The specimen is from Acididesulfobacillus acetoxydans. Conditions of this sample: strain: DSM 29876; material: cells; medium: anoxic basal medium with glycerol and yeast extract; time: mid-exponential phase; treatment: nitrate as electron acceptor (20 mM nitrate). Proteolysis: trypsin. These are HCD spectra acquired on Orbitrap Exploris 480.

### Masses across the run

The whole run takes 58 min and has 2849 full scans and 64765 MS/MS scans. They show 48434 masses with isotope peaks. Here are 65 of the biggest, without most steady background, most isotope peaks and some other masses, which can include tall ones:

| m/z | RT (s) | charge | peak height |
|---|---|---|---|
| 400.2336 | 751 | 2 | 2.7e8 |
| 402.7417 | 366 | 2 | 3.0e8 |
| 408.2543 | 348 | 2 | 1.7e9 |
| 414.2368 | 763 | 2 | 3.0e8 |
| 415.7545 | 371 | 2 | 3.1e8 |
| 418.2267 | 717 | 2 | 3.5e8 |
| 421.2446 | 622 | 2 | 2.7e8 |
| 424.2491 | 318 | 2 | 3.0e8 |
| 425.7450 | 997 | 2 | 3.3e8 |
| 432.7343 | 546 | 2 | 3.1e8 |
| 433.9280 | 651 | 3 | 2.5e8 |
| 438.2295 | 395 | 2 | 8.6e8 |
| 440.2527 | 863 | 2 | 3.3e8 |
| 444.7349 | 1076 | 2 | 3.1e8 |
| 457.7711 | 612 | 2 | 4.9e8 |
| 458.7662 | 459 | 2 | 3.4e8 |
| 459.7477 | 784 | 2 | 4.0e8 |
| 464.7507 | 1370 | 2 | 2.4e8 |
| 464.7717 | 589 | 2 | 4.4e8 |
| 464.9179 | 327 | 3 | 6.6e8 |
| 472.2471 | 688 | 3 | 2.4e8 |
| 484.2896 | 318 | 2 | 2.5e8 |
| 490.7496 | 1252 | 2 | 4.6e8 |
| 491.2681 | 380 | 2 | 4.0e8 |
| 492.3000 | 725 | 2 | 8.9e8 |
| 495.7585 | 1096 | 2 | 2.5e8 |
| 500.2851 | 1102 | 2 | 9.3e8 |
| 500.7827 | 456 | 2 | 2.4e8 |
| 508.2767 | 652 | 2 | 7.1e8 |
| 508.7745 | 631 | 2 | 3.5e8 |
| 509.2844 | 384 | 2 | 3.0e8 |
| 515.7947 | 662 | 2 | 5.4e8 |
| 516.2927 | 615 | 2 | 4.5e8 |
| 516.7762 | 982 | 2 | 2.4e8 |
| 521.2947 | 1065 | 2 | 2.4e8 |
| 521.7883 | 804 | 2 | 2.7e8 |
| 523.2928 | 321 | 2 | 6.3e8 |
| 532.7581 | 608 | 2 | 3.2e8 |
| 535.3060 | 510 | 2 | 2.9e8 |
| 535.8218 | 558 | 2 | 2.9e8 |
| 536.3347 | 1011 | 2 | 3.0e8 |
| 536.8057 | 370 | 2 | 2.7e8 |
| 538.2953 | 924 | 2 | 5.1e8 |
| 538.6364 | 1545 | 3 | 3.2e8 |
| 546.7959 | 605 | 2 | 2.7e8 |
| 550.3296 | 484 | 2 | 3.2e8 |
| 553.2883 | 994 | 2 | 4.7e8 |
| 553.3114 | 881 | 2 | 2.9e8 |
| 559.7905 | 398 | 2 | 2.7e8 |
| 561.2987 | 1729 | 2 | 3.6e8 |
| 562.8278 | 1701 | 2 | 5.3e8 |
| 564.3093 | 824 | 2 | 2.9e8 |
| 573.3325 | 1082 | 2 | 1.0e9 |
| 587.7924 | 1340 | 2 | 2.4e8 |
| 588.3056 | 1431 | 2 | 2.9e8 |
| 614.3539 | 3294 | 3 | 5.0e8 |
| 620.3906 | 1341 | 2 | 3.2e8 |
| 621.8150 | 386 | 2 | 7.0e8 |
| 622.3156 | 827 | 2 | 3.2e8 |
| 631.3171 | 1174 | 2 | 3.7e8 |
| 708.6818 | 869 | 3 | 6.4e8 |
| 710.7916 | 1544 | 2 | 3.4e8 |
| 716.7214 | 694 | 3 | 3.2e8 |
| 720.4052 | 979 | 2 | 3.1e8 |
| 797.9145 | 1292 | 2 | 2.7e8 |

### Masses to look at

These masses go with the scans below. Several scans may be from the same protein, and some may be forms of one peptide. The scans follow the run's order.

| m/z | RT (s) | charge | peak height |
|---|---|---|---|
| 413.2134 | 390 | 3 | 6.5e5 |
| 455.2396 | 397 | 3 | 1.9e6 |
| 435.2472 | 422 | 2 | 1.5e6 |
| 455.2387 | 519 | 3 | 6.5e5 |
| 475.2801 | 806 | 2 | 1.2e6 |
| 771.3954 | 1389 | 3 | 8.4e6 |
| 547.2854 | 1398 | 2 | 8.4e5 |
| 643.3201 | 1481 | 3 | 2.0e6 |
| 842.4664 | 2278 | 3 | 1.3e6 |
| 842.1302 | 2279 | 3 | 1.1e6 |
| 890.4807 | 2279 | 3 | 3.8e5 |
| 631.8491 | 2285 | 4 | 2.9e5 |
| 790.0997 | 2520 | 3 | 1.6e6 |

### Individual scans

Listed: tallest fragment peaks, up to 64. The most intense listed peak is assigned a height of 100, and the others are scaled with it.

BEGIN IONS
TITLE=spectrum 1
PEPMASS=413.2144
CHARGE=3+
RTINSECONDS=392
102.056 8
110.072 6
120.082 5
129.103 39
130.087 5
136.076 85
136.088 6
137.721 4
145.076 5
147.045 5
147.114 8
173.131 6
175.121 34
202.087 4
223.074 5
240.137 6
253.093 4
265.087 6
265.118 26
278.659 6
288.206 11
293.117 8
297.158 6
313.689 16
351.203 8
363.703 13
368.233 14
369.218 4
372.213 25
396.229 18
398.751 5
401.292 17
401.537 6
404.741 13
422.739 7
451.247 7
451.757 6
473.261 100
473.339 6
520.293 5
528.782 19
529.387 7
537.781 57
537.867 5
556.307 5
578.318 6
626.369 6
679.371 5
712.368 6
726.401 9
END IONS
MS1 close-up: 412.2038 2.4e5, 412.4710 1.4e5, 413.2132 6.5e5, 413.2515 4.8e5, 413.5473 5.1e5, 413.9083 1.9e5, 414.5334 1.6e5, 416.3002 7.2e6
Identified fragments: y1+ +R 175.121, y6++ 372.213, y7++ +T 422.739, y8++ +T 473.261, y9++ +E 537.781, b2+ +YE 293.117, y6-NH3+ 726.401, y6-NH3++ 363.703, y9-H2O++ 528.782, a2+ 265.118, immonium E 102.056, immonium Y 136.076
Proposed peptide: YETTPSRVER [very strong]
Source protein: Stage 0 sporulation protein A homolog (DEACI_2527, A0A8S0Y3I4)

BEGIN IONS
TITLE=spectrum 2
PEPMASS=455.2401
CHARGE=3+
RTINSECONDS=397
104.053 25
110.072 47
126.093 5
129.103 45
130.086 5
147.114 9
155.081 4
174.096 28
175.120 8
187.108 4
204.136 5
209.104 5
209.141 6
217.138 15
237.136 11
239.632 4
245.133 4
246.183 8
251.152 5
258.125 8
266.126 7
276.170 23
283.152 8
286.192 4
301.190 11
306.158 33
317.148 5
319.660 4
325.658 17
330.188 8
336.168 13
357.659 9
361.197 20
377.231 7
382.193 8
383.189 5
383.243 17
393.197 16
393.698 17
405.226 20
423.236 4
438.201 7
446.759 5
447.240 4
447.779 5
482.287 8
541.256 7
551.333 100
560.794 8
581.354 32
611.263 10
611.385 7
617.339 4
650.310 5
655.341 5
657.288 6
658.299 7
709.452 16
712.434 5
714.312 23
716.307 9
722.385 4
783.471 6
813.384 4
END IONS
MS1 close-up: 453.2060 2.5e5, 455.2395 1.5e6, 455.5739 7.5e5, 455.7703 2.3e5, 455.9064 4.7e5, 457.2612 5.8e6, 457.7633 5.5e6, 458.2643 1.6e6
Identified fragments: y1+ +K 147.114, y2+ +V 246.183, y3+ +H 383.243, y5+ +PA 551.333, y5++ 276.170, b2+ +MI 245.133, b3+ +H 382.193, b5+ +QM[Oxidation] 657.288, b6+ +G 714.312, b6++ 357.659, b7+ +V 813.384, y1-H2O+ 129.103, y1-NH3+ 130.086, b6-CH4SO+ 650.310, a2+ 217.138, internal-PAH 306.158, internal-VPAH 405.226, immonium M 104.053, immonium H 110.072
Proposed peptide: MIHQM[Oxidation]GVPAHVK [very strong]
Source protein: Stage 0 sporulation protein A homolog (DEACI_2527, A0A8S0Y3I4)

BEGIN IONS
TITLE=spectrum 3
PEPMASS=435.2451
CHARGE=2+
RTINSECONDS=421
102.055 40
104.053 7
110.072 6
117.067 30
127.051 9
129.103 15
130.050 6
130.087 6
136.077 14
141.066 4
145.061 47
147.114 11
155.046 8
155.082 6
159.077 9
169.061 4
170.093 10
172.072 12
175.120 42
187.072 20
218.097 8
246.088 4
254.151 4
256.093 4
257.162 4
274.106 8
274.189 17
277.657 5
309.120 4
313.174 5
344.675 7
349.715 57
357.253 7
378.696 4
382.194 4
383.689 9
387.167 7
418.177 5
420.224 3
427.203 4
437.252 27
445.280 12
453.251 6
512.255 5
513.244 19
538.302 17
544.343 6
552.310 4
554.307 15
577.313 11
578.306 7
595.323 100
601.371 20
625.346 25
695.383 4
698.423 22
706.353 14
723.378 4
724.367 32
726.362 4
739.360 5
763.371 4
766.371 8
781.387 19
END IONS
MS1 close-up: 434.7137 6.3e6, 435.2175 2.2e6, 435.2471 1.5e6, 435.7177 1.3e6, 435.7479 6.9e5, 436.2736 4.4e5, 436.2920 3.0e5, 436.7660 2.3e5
Identified fragments: y1+ +K 147.114, y5+ 445.280, y6+ +V 544.343, y7+ +G 601.371, y8+ +P 698.423, y8++ 349.715, b2+ +GN 172.072, b9+ 723.378, y1-H2O+ 129.103, y1-NH3+ 130.087, b2-NH3+ 155.046, b4-NH3+ 309.120, b9-NH3+ 706.353, a9+ 695.383, internal-PGV 254.151, internal-PGVAGA 453.251
Proposed peptide: GNPGVAGAVK [strong]
Source protein: Phosphate-binding protein (DEACI_0982, A0A8S0X3W3)
Likely co-fragmented peptide: SGEGTYVR, 2+, precursor 434.71. Ions: b2+ 145.061, y1+ 175.120, b3+ 274.106, y2+ 274.189, y3+ 437.252, y4+ 538.302, y5+ 595.323, y6+ 724.367, y7+ 781.387

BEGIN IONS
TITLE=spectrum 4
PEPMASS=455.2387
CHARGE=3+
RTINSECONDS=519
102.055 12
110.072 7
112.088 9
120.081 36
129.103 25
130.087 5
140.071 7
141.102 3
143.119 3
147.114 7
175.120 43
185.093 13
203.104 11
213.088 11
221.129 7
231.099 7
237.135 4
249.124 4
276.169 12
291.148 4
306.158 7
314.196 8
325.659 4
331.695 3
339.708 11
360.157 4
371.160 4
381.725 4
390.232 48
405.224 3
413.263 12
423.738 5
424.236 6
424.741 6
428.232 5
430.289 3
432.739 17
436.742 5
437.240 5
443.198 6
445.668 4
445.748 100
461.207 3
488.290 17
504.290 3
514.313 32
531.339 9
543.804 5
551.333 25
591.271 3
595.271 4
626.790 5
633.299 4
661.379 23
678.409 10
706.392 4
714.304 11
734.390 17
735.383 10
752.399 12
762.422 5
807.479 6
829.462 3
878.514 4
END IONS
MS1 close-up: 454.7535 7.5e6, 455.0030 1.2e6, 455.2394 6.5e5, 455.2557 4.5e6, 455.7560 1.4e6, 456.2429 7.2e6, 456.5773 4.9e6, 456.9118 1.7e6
The same precursor as scan 2, but 2 min later. The peaks in common include that scan's b6+, y1+, y5+ and y5++.
Identified fragments: y1+ +K 147.114, y5+ 551.333, y5++ 276.169, b6+ 714.304, y1-H2O+ 129.103, y1-NH3+ 130.087, immonium H 110.072
Proposed peptide: MIHQM[Oxidation]GVPAHVK [moderate]
Source protein: Stage 0 sporulation protein A homolog (DEACI_2527, A0A8S0Y3I4), if the peptide is right

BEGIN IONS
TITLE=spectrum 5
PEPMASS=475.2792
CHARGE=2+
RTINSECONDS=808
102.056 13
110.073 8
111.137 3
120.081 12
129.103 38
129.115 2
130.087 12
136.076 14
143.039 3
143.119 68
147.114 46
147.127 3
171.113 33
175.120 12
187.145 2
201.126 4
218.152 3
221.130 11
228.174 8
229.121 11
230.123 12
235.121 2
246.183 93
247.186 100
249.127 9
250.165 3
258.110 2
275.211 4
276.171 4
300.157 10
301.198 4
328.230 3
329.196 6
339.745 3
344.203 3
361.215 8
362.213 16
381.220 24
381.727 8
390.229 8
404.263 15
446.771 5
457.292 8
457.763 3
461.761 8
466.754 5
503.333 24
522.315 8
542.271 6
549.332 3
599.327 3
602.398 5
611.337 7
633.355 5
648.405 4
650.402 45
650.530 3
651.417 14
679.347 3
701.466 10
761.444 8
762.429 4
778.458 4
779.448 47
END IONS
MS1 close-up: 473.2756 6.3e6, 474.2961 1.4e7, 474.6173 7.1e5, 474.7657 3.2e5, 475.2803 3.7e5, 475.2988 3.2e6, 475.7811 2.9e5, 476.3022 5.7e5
Identified fragments: y1+ +K 147.114, y3+ +TR 404.263, y4+ +V 503.333, y5+ +F 650.402, y6+ +E 779.448, y6++ 390.229, y7++ +L 446.771, b2+ +GL 171.113, b3+ +E 300.157, y1-H2O+ 129.103, y1-NH3+ 130.087, y6-H2O+ 761.444, y6-NH3+ 762.429, y6-H2O++ 381.220, a2+ 143.119, internal-VT 201.126, immonium E 102.056, immonium F 120.081, immonium R 129.115
Proposed peptide: GLEFVTRK [very strong]
Source protein: GDP-mannose 4,6-dehydratase (gmd, A0A8S0WKS7)

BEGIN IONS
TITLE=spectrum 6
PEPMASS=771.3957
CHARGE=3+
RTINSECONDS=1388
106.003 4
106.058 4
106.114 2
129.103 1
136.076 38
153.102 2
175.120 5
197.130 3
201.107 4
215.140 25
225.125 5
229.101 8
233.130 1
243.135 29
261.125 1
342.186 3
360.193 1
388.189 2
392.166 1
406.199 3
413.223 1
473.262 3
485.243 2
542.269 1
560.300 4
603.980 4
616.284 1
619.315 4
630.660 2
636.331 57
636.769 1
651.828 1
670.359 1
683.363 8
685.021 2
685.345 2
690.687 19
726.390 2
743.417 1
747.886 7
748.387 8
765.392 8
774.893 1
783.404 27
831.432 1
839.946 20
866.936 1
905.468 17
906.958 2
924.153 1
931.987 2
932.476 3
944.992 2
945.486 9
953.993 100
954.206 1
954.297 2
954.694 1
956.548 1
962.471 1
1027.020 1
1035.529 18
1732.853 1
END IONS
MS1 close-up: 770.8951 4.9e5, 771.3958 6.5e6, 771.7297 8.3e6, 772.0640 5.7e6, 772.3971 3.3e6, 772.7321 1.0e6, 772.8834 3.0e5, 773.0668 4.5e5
Identified fragments: y1+ +R 175.120, y6+ 743.417, y8++ +TT 473.262, y10++ +YE 619.315, y11++ +K 683.363, y12++ +E 747.886, y13++ +A 783.404, y14++ +I 839.946, y15++ +M 905.468, y16++ +P 953.993, y16+++ 636.331, y17++ +Y 1035.529, y17+++ 690.687, b2+ +EL 243.135, b3+ +Y 406.199, y6-NH3+ 726.390, y13-NH3++ 774.893, y14-NH3++ 831.432, y16-H2O++ 944.992, y16-NH3++ 945.486, y17-NH3++ 1027.020, b2-H2O+ 225.125, b3-H2O+ 388.189, b4-H2O+ 485.243, b5-H2O+ 616.284, a2+ 215.140, precursor-H2O+++ 765.392, internal-PM-CO 201.107, internal-PM 229.101, internal-YP-CO 233.130, internal-YP 261.125, internal-PMI 342.186, internal-YPM 392.166, internal-PMIA 413.223, internal-PMIAE 542.269, internal-PMIAEK 670.359, immonium Y 136.076, y12++ isotope 748.387
Proposed peptide: ELYPMIAEKYETTPSRVER [very strong]
Source protein: Stage 0 sporulation protein A homolog (DEACI_2527, A0A8S0Y3I4)

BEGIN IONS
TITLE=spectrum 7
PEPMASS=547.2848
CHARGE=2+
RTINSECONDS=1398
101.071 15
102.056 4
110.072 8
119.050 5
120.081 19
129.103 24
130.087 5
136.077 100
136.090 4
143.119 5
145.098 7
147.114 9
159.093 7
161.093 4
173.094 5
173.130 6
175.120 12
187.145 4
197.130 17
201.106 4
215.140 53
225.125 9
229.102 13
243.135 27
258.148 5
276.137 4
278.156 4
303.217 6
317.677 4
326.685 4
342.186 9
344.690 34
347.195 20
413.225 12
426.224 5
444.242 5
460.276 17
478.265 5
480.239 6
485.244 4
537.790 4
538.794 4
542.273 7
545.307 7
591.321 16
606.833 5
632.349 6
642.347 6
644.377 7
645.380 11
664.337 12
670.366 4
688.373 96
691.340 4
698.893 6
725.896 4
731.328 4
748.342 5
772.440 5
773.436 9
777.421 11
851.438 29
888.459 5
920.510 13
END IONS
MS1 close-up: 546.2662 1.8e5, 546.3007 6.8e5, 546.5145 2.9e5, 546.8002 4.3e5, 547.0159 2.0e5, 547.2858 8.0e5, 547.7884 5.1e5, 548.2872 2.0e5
Against scan 6, the neutral mass is about 1218.61 Da lighter. Shared peaks include that scan's b2+. Moved by the same mass, divided by the ion's charge: that scan's y16++ to 344.690 (y6++ here), y17++ to 426.224 (y7++ here).
Identified fragments: y1+ +K 147.114, y3+ +AE 347.195, y4+ +I 460.276, y5+ +M 591.321, y6+ +P 688.373, y6++ 344.690, y7+ +Y 851.438, y7++ 426.224, b2+ +EL 243.135, y1-H2O+ 129.103, y1-NH3+ 130.087, y2-H2O+ 258.148, y6-H2O+ 670.366, b2-H2O+ 225.125, b4-H2O+ 485.244, a1+ 102.056, a2+ 215.140, internal-PM-CO 201.106, internal-PM 229.102, internal-PMI 342.186, internal-PMIA 413.225, immonium Y 136.077
Proposed peptide: ELYPMIAEK [very strong]
Source protein: Stage 0 sporulation protein A homolog (DEACI_2527, A0A8S0Y3I4)

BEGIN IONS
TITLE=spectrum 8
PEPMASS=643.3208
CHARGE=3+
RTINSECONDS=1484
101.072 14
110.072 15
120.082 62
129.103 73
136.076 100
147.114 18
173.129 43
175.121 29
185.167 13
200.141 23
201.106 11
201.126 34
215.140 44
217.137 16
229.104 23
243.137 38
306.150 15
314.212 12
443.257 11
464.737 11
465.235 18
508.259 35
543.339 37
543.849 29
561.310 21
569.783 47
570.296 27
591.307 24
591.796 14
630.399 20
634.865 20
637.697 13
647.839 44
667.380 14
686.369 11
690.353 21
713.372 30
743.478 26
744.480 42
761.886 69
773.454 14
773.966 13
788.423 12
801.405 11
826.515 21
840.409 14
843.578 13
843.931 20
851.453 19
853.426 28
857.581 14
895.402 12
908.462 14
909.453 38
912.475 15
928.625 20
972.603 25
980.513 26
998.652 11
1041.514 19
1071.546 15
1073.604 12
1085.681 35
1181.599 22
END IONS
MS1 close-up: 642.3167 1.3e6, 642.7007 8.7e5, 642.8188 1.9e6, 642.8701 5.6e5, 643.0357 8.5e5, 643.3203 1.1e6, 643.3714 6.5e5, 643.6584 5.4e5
Relative to scan 6, the neutral mass is about 384.22 Da lighter. Shared peaks include scan 6's b2+ and y1+. Shifted by that mass, divided by the ion's charge: that scan's y14++ to 647.839 (y11++ here), y15++ to 713.372 (y12++ here), y16++ to 761.886 (y13++ here).
Identified fragments: y1+ +R 175.121, y5+ 561.310, y6+ +E 690.353, y7+ +Y 853.426, y10+ +AEK 1181.599, y10++ 591.307, y11++ +I 647.839, y12++ +M 713.372, y13++ +P 761.886, b2+ +EL 243.137, a2+ 215.140, immonium Y 136.076
Proposed peptide: ELYPMIAEKYETTPSR [strong]
Source protein: Stage 0 sporulation protein A homolog (DEACI_2527, A0A8S0Y3I4)
Likely co-fragmented peptide: SILEVNKLTLR, 2+, precursor 643.40. Ions: b2+ 201.126, b3+ 314.212, b4+ 443.257, y6+ 744.480, y9+ 1085.681

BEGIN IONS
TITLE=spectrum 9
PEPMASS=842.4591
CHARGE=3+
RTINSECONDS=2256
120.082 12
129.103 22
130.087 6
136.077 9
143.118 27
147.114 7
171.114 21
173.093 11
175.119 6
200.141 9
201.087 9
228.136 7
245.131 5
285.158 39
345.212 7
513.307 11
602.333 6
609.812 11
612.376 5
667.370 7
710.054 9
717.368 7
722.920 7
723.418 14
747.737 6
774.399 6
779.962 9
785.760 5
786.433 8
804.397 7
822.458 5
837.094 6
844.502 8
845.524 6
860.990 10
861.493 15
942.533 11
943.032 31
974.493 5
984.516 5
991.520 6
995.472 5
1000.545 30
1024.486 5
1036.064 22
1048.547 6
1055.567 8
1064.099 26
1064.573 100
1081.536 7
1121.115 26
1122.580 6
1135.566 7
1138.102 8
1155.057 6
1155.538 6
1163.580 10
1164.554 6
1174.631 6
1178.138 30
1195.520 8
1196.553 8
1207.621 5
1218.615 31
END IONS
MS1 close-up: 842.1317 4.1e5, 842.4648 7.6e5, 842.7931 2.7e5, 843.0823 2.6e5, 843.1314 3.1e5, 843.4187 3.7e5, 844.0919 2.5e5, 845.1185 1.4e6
Identified fragments: none
Proposed peptide: not identified

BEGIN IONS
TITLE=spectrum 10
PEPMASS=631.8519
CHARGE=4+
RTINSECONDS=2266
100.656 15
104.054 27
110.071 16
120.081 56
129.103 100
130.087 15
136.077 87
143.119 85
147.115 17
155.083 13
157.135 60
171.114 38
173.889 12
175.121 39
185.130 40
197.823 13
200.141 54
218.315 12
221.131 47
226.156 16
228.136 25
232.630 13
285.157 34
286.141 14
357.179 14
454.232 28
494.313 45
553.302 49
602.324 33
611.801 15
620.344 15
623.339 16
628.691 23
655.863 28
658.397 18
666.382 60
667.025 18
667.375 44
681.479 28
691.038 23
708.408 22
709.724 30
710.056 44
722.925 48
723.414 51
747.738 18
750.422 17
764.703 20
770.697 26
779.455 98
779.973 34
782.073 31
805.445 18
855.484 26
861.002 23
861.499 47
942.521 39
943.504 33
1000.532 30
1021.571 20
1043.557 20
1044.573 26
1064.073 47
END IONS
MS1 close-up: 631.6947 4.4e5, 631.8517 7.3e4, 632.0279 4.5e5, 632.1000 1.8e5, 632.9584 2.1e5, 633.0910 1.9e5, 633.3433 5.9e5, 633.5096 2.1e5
Identified fragments: y1+ +R 175.121, y3+++ +GR 130.087, y10++ 602.324, y11++ +K 666.382, y12++ +L 722.925, y13++ +I 779.455, y14++ +Y 861.002, y15++ +Y 942.521, y15+++ 628.691, y16+++ +D 667.025, y18++ +GA 1064.073, y18+++ 709.724, b2+ +AV 171.114, b3+ +N 285.157, a2+ 143.119, internal-LGAD 357.179, immonium F 120.081, immonium Y 136.077, y18+++ isotope 710.056
Proposed peptide: AVNLGADYYILKPFDLETLGRR [very strong]
Source protein: Stage 0 sporulation protein A homolog (DEACI_2527, A0A8S0Y3I4)

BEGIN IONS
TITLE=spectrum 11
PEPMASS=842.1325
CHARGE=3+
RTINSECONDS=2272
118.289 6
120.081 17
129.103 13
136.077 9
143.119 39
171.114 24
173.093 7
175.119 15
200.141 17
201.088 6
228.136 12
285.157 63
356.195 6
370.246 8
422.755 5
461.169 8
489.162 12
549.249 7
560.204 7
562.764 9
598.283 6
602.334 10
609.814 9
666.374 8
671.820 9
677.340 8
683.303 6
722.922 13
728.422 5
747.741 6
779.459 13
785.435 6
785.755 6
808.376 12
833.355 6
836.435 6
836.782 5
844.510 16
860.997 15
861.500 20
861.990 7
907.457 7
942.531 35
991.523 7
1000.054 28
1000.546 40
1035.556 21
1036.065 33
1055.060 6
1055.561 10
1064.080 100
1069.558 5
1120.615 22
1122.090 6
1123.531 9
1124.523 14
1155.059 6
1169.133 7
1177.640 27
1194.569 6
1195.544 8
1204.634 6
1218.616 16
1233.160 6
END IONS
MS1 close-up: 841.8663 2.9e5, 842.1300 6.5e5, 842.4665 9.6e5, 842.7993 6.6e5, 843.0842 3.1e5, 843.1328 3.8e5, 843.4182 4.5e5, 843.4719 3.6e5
The same neutral mass as scan 10, at another charge and at about the same time. Shared peaks include scan 10's y1+, y10++, y11++, y12++, y13++, y14++, y15++ and y18++.
Identified fragments: y1+ +R 175.119, y7+ 844.510, y7++ 422.755, y10++ +PFD 602.334, y11++ +K 666.374, y12++ +L 722.922, y13++ +I 779.459, y14++ +Y 860.997, y15++ +Y 942.531, y16++ +D 1000.054, y17++ +A 1035.556, y18++ +G 1064.080, y19++ +L 1120.615, y20++ +N 1177.640, b2+ +AV 171.114, b3+ +N 285.157, y16-NH3++ 991.523, y18-H2O++ 1055.060, y18-NH3++ 1055.561, y20-NH3++ 1169.133, a2+ 143.119, internal-NL-CO 200.141, internal-NL 228.136, internal-NLGA 356.195, immonium F 120.081, immonium Y 136.077, y14++ isotope 861.500, y17++ isotope 1036.065
Proposed peptide: AVNLGADYYILKPFDLETLGRR [very strong]
Source protein: Stage 0 sporulation protein A homolog (DEACI_2527, A0A8S0Y3I4)

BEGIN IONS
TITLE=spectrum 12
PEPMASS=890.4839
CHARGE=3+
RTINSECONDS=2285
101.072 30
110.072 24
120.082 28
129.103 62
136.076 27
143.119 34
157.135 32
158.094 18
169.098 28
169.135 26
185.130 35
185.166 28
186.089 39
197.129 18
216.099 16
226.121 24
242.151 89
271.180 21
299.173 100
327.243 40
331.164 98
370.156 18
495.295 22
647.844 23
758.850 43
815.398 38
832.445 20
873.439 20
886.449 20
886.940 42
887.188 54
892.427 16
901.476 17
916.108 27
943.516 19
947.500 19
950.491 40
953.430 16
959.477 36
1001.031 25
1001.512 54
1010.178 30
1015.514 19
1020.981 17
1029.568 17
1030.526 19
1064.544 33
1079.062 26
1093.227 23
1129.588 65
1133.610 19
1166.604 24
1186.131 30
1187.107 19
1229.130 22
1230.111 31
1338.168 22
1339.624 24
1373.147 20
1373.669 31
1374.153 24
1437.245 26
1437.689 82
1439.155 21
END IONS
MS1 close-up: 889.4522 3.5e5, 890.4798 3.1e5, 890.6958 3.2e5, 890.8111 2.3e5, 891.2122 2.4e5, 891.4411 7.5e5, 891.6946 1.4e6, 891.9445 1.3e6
Identified fragments: y4+ 495.295, y17++ 950.491, y20++ +GVT 1079.062, y21++ +T 1129.588, y22++ +I 1186.131, b2+ +NA 186.089, b3+ +L 299.173, y1-H2O+ 129.103, a2+ 158.094, a3+ 271.180, immonium Q 101.072, immonium Y 136.076
Proposed peptide: NALITGVTGQDGSYLSELLLEKGYK [strong]
Source protein: GDP-mannose 4,6-dehydratase (gmd, A0A8S0WKS7)

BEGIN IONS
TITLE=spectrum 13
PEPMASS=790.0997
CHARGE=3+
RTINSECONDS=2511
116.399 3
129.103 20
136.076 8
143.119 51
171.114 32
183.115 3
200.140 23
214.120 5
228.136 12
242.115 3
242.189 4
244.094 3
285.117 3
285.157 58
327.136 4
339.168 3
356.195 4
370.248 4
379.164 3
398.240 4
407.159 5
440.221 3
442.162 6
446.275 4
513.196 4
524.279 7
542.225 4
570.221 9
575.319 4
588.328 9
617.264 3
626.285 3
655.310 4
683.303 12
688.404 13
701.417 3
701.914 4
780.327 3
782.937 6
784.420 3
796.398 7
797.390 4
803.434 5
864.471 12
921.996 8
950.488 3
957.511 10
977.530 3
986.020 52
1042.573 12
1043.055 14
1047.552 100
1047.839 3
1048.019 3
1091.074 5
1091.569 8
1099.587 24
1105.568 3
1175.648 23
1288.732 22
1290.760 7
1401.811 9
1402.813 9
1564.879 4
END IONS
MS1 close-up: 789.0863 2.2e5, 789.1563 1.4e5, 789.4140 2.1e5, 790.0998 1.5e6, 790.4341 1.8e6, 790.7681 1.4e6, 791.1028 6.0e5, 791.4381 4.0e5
Relative to scan 11, the neutral mass is about 156.10 Da lighter. The peaks in common include that scan's b2+ and b3+. Moved by the same mass, divided by the ion's charge: scan 11's y7+ to 688.404 (y6+ here), y10++ to 524.279 (y9++ here), y11++ to 588.328 (y10++ here), y13++ to 701.417 (y12++ here), y14++ to 782.937 (y13++ here).
Identified fragments: y4+ 446.275, y5+ +E 575.319, y6+ +L 688.404, y7+ +D 803.434, y8+ +F 950.488, y9+ +P 1047.552, y9++ 524.279, y10+ +K 1175.648, y10++ 588.328, y11+ +L 1288.732, y12+ +I 1401.811, y12++ 701.417, y13+ +Y 1564.879, y13++ 782.937, y14++ +Y 864.471, y15++ +D 921.996, y16++ +A 957.511, y17++ +G 986.020, y18++ +L 1042.573, y19++ +N 1099.587, b2+ +AV 171.114, b3+ +N 285.157, b4+ +L 398.240, y19-NH3++ 1091.074, a2+ 143.119, a4+ 370.248, precursor-NH3+++ 784.420, internal-NL-CO 200.140, internal-VN 214.120, internal-NL 228.136, internal-LK 242.189, internal-GAD 244.094, internal-YY 327.136, internal-NLGA 356.195, internal-GADY 407.159, internal-YYI 440.221, internal-DYY 442.162, immonium Y 136.076, y12++ isotope 701.914, y19-NH3++ isotope 1091.569, y12+ isotope 1402.813
Proposed peptide: AVNLGADYYILKPFDLETLGR [very strong]
Source protein: Stage 0 sporulation protein A homolog (DEACI_2527, A0A8S0Y3I4)

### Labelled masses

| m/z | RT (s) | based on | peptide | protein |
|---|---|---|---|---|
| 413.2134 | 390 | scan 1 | YETTPSRVER | Stage 0 sporulation protein A homolog (A0A8S0Y3I4) |
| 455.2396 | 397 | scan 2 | MIHQM[Oxidation]GVPAHVK | Stage 0 sporulation protein A homolog (A0A8S0Y3I4) |
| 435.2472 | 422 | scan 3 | GNPGVAGAVK | Phosphate-binding protein (A0A8S0X3W3) |
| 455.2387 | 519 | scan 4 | MIHQM[Oxidation]GVPAHVK (uncertain) | Stage 0 sporulation protein A homolog (A0A8S0Y3I4), if the peptide is right |
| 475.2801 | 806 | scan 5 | GLEFVTRK | gmd |
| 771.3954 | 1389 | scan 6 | ELYPMIAEKYETTPSRVER | Stage 0 sporulation protein A homolog (A0A8S0Y3I4) |
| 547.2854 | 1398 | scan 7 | ELYPMIAEK | Stage 0 sporulation protein A homolog (A0A8S0Y3I4) |
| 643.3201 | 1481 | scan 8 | ELYPMIAEKYETTPSR | Stage 0 sporulation protein A homolog (A0A8S0Y3I4) |
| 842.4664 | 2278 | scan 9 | unassigned | - |
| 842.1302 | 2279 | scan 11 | AVNLGADYYILKPFDLETLGRR | Stage 0 sporulation protein A homolog (A0A8S0Y3I4) |
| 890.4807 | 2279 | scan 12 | NALITGVTGQDGSYLSELLLEKGYK | gmd |
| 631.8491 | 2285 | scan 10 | AVNLGADYYILKPFDLETLGRR | Stage 0 sporulation protein A homolog (A0A8S0Y3I4) |
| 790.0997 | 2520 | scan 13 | AVNLGADYYILKPFDLETLGR | Stage 0 sporulation protein A homolog (A0A8S0Y3I4) |

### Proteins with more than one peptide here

- Scans 1, 2, 6, 7, 8, 10, 11 and 13: 7 peptides of Stage 0 sporulation protein A homolog (DEACI_2527, A0A8S0Y3I4). These scans cover residues 95-116, 167-178 and 203-221 of its 274 residues. Scan 4 may belong here too.
- Scans 5 and 12: 2 peptides of GDP-mannose 4,6-dehydratase (gmd, A0A8S0WKS7). These scans cover residues 3-27 and 183-190 of its 392 residues.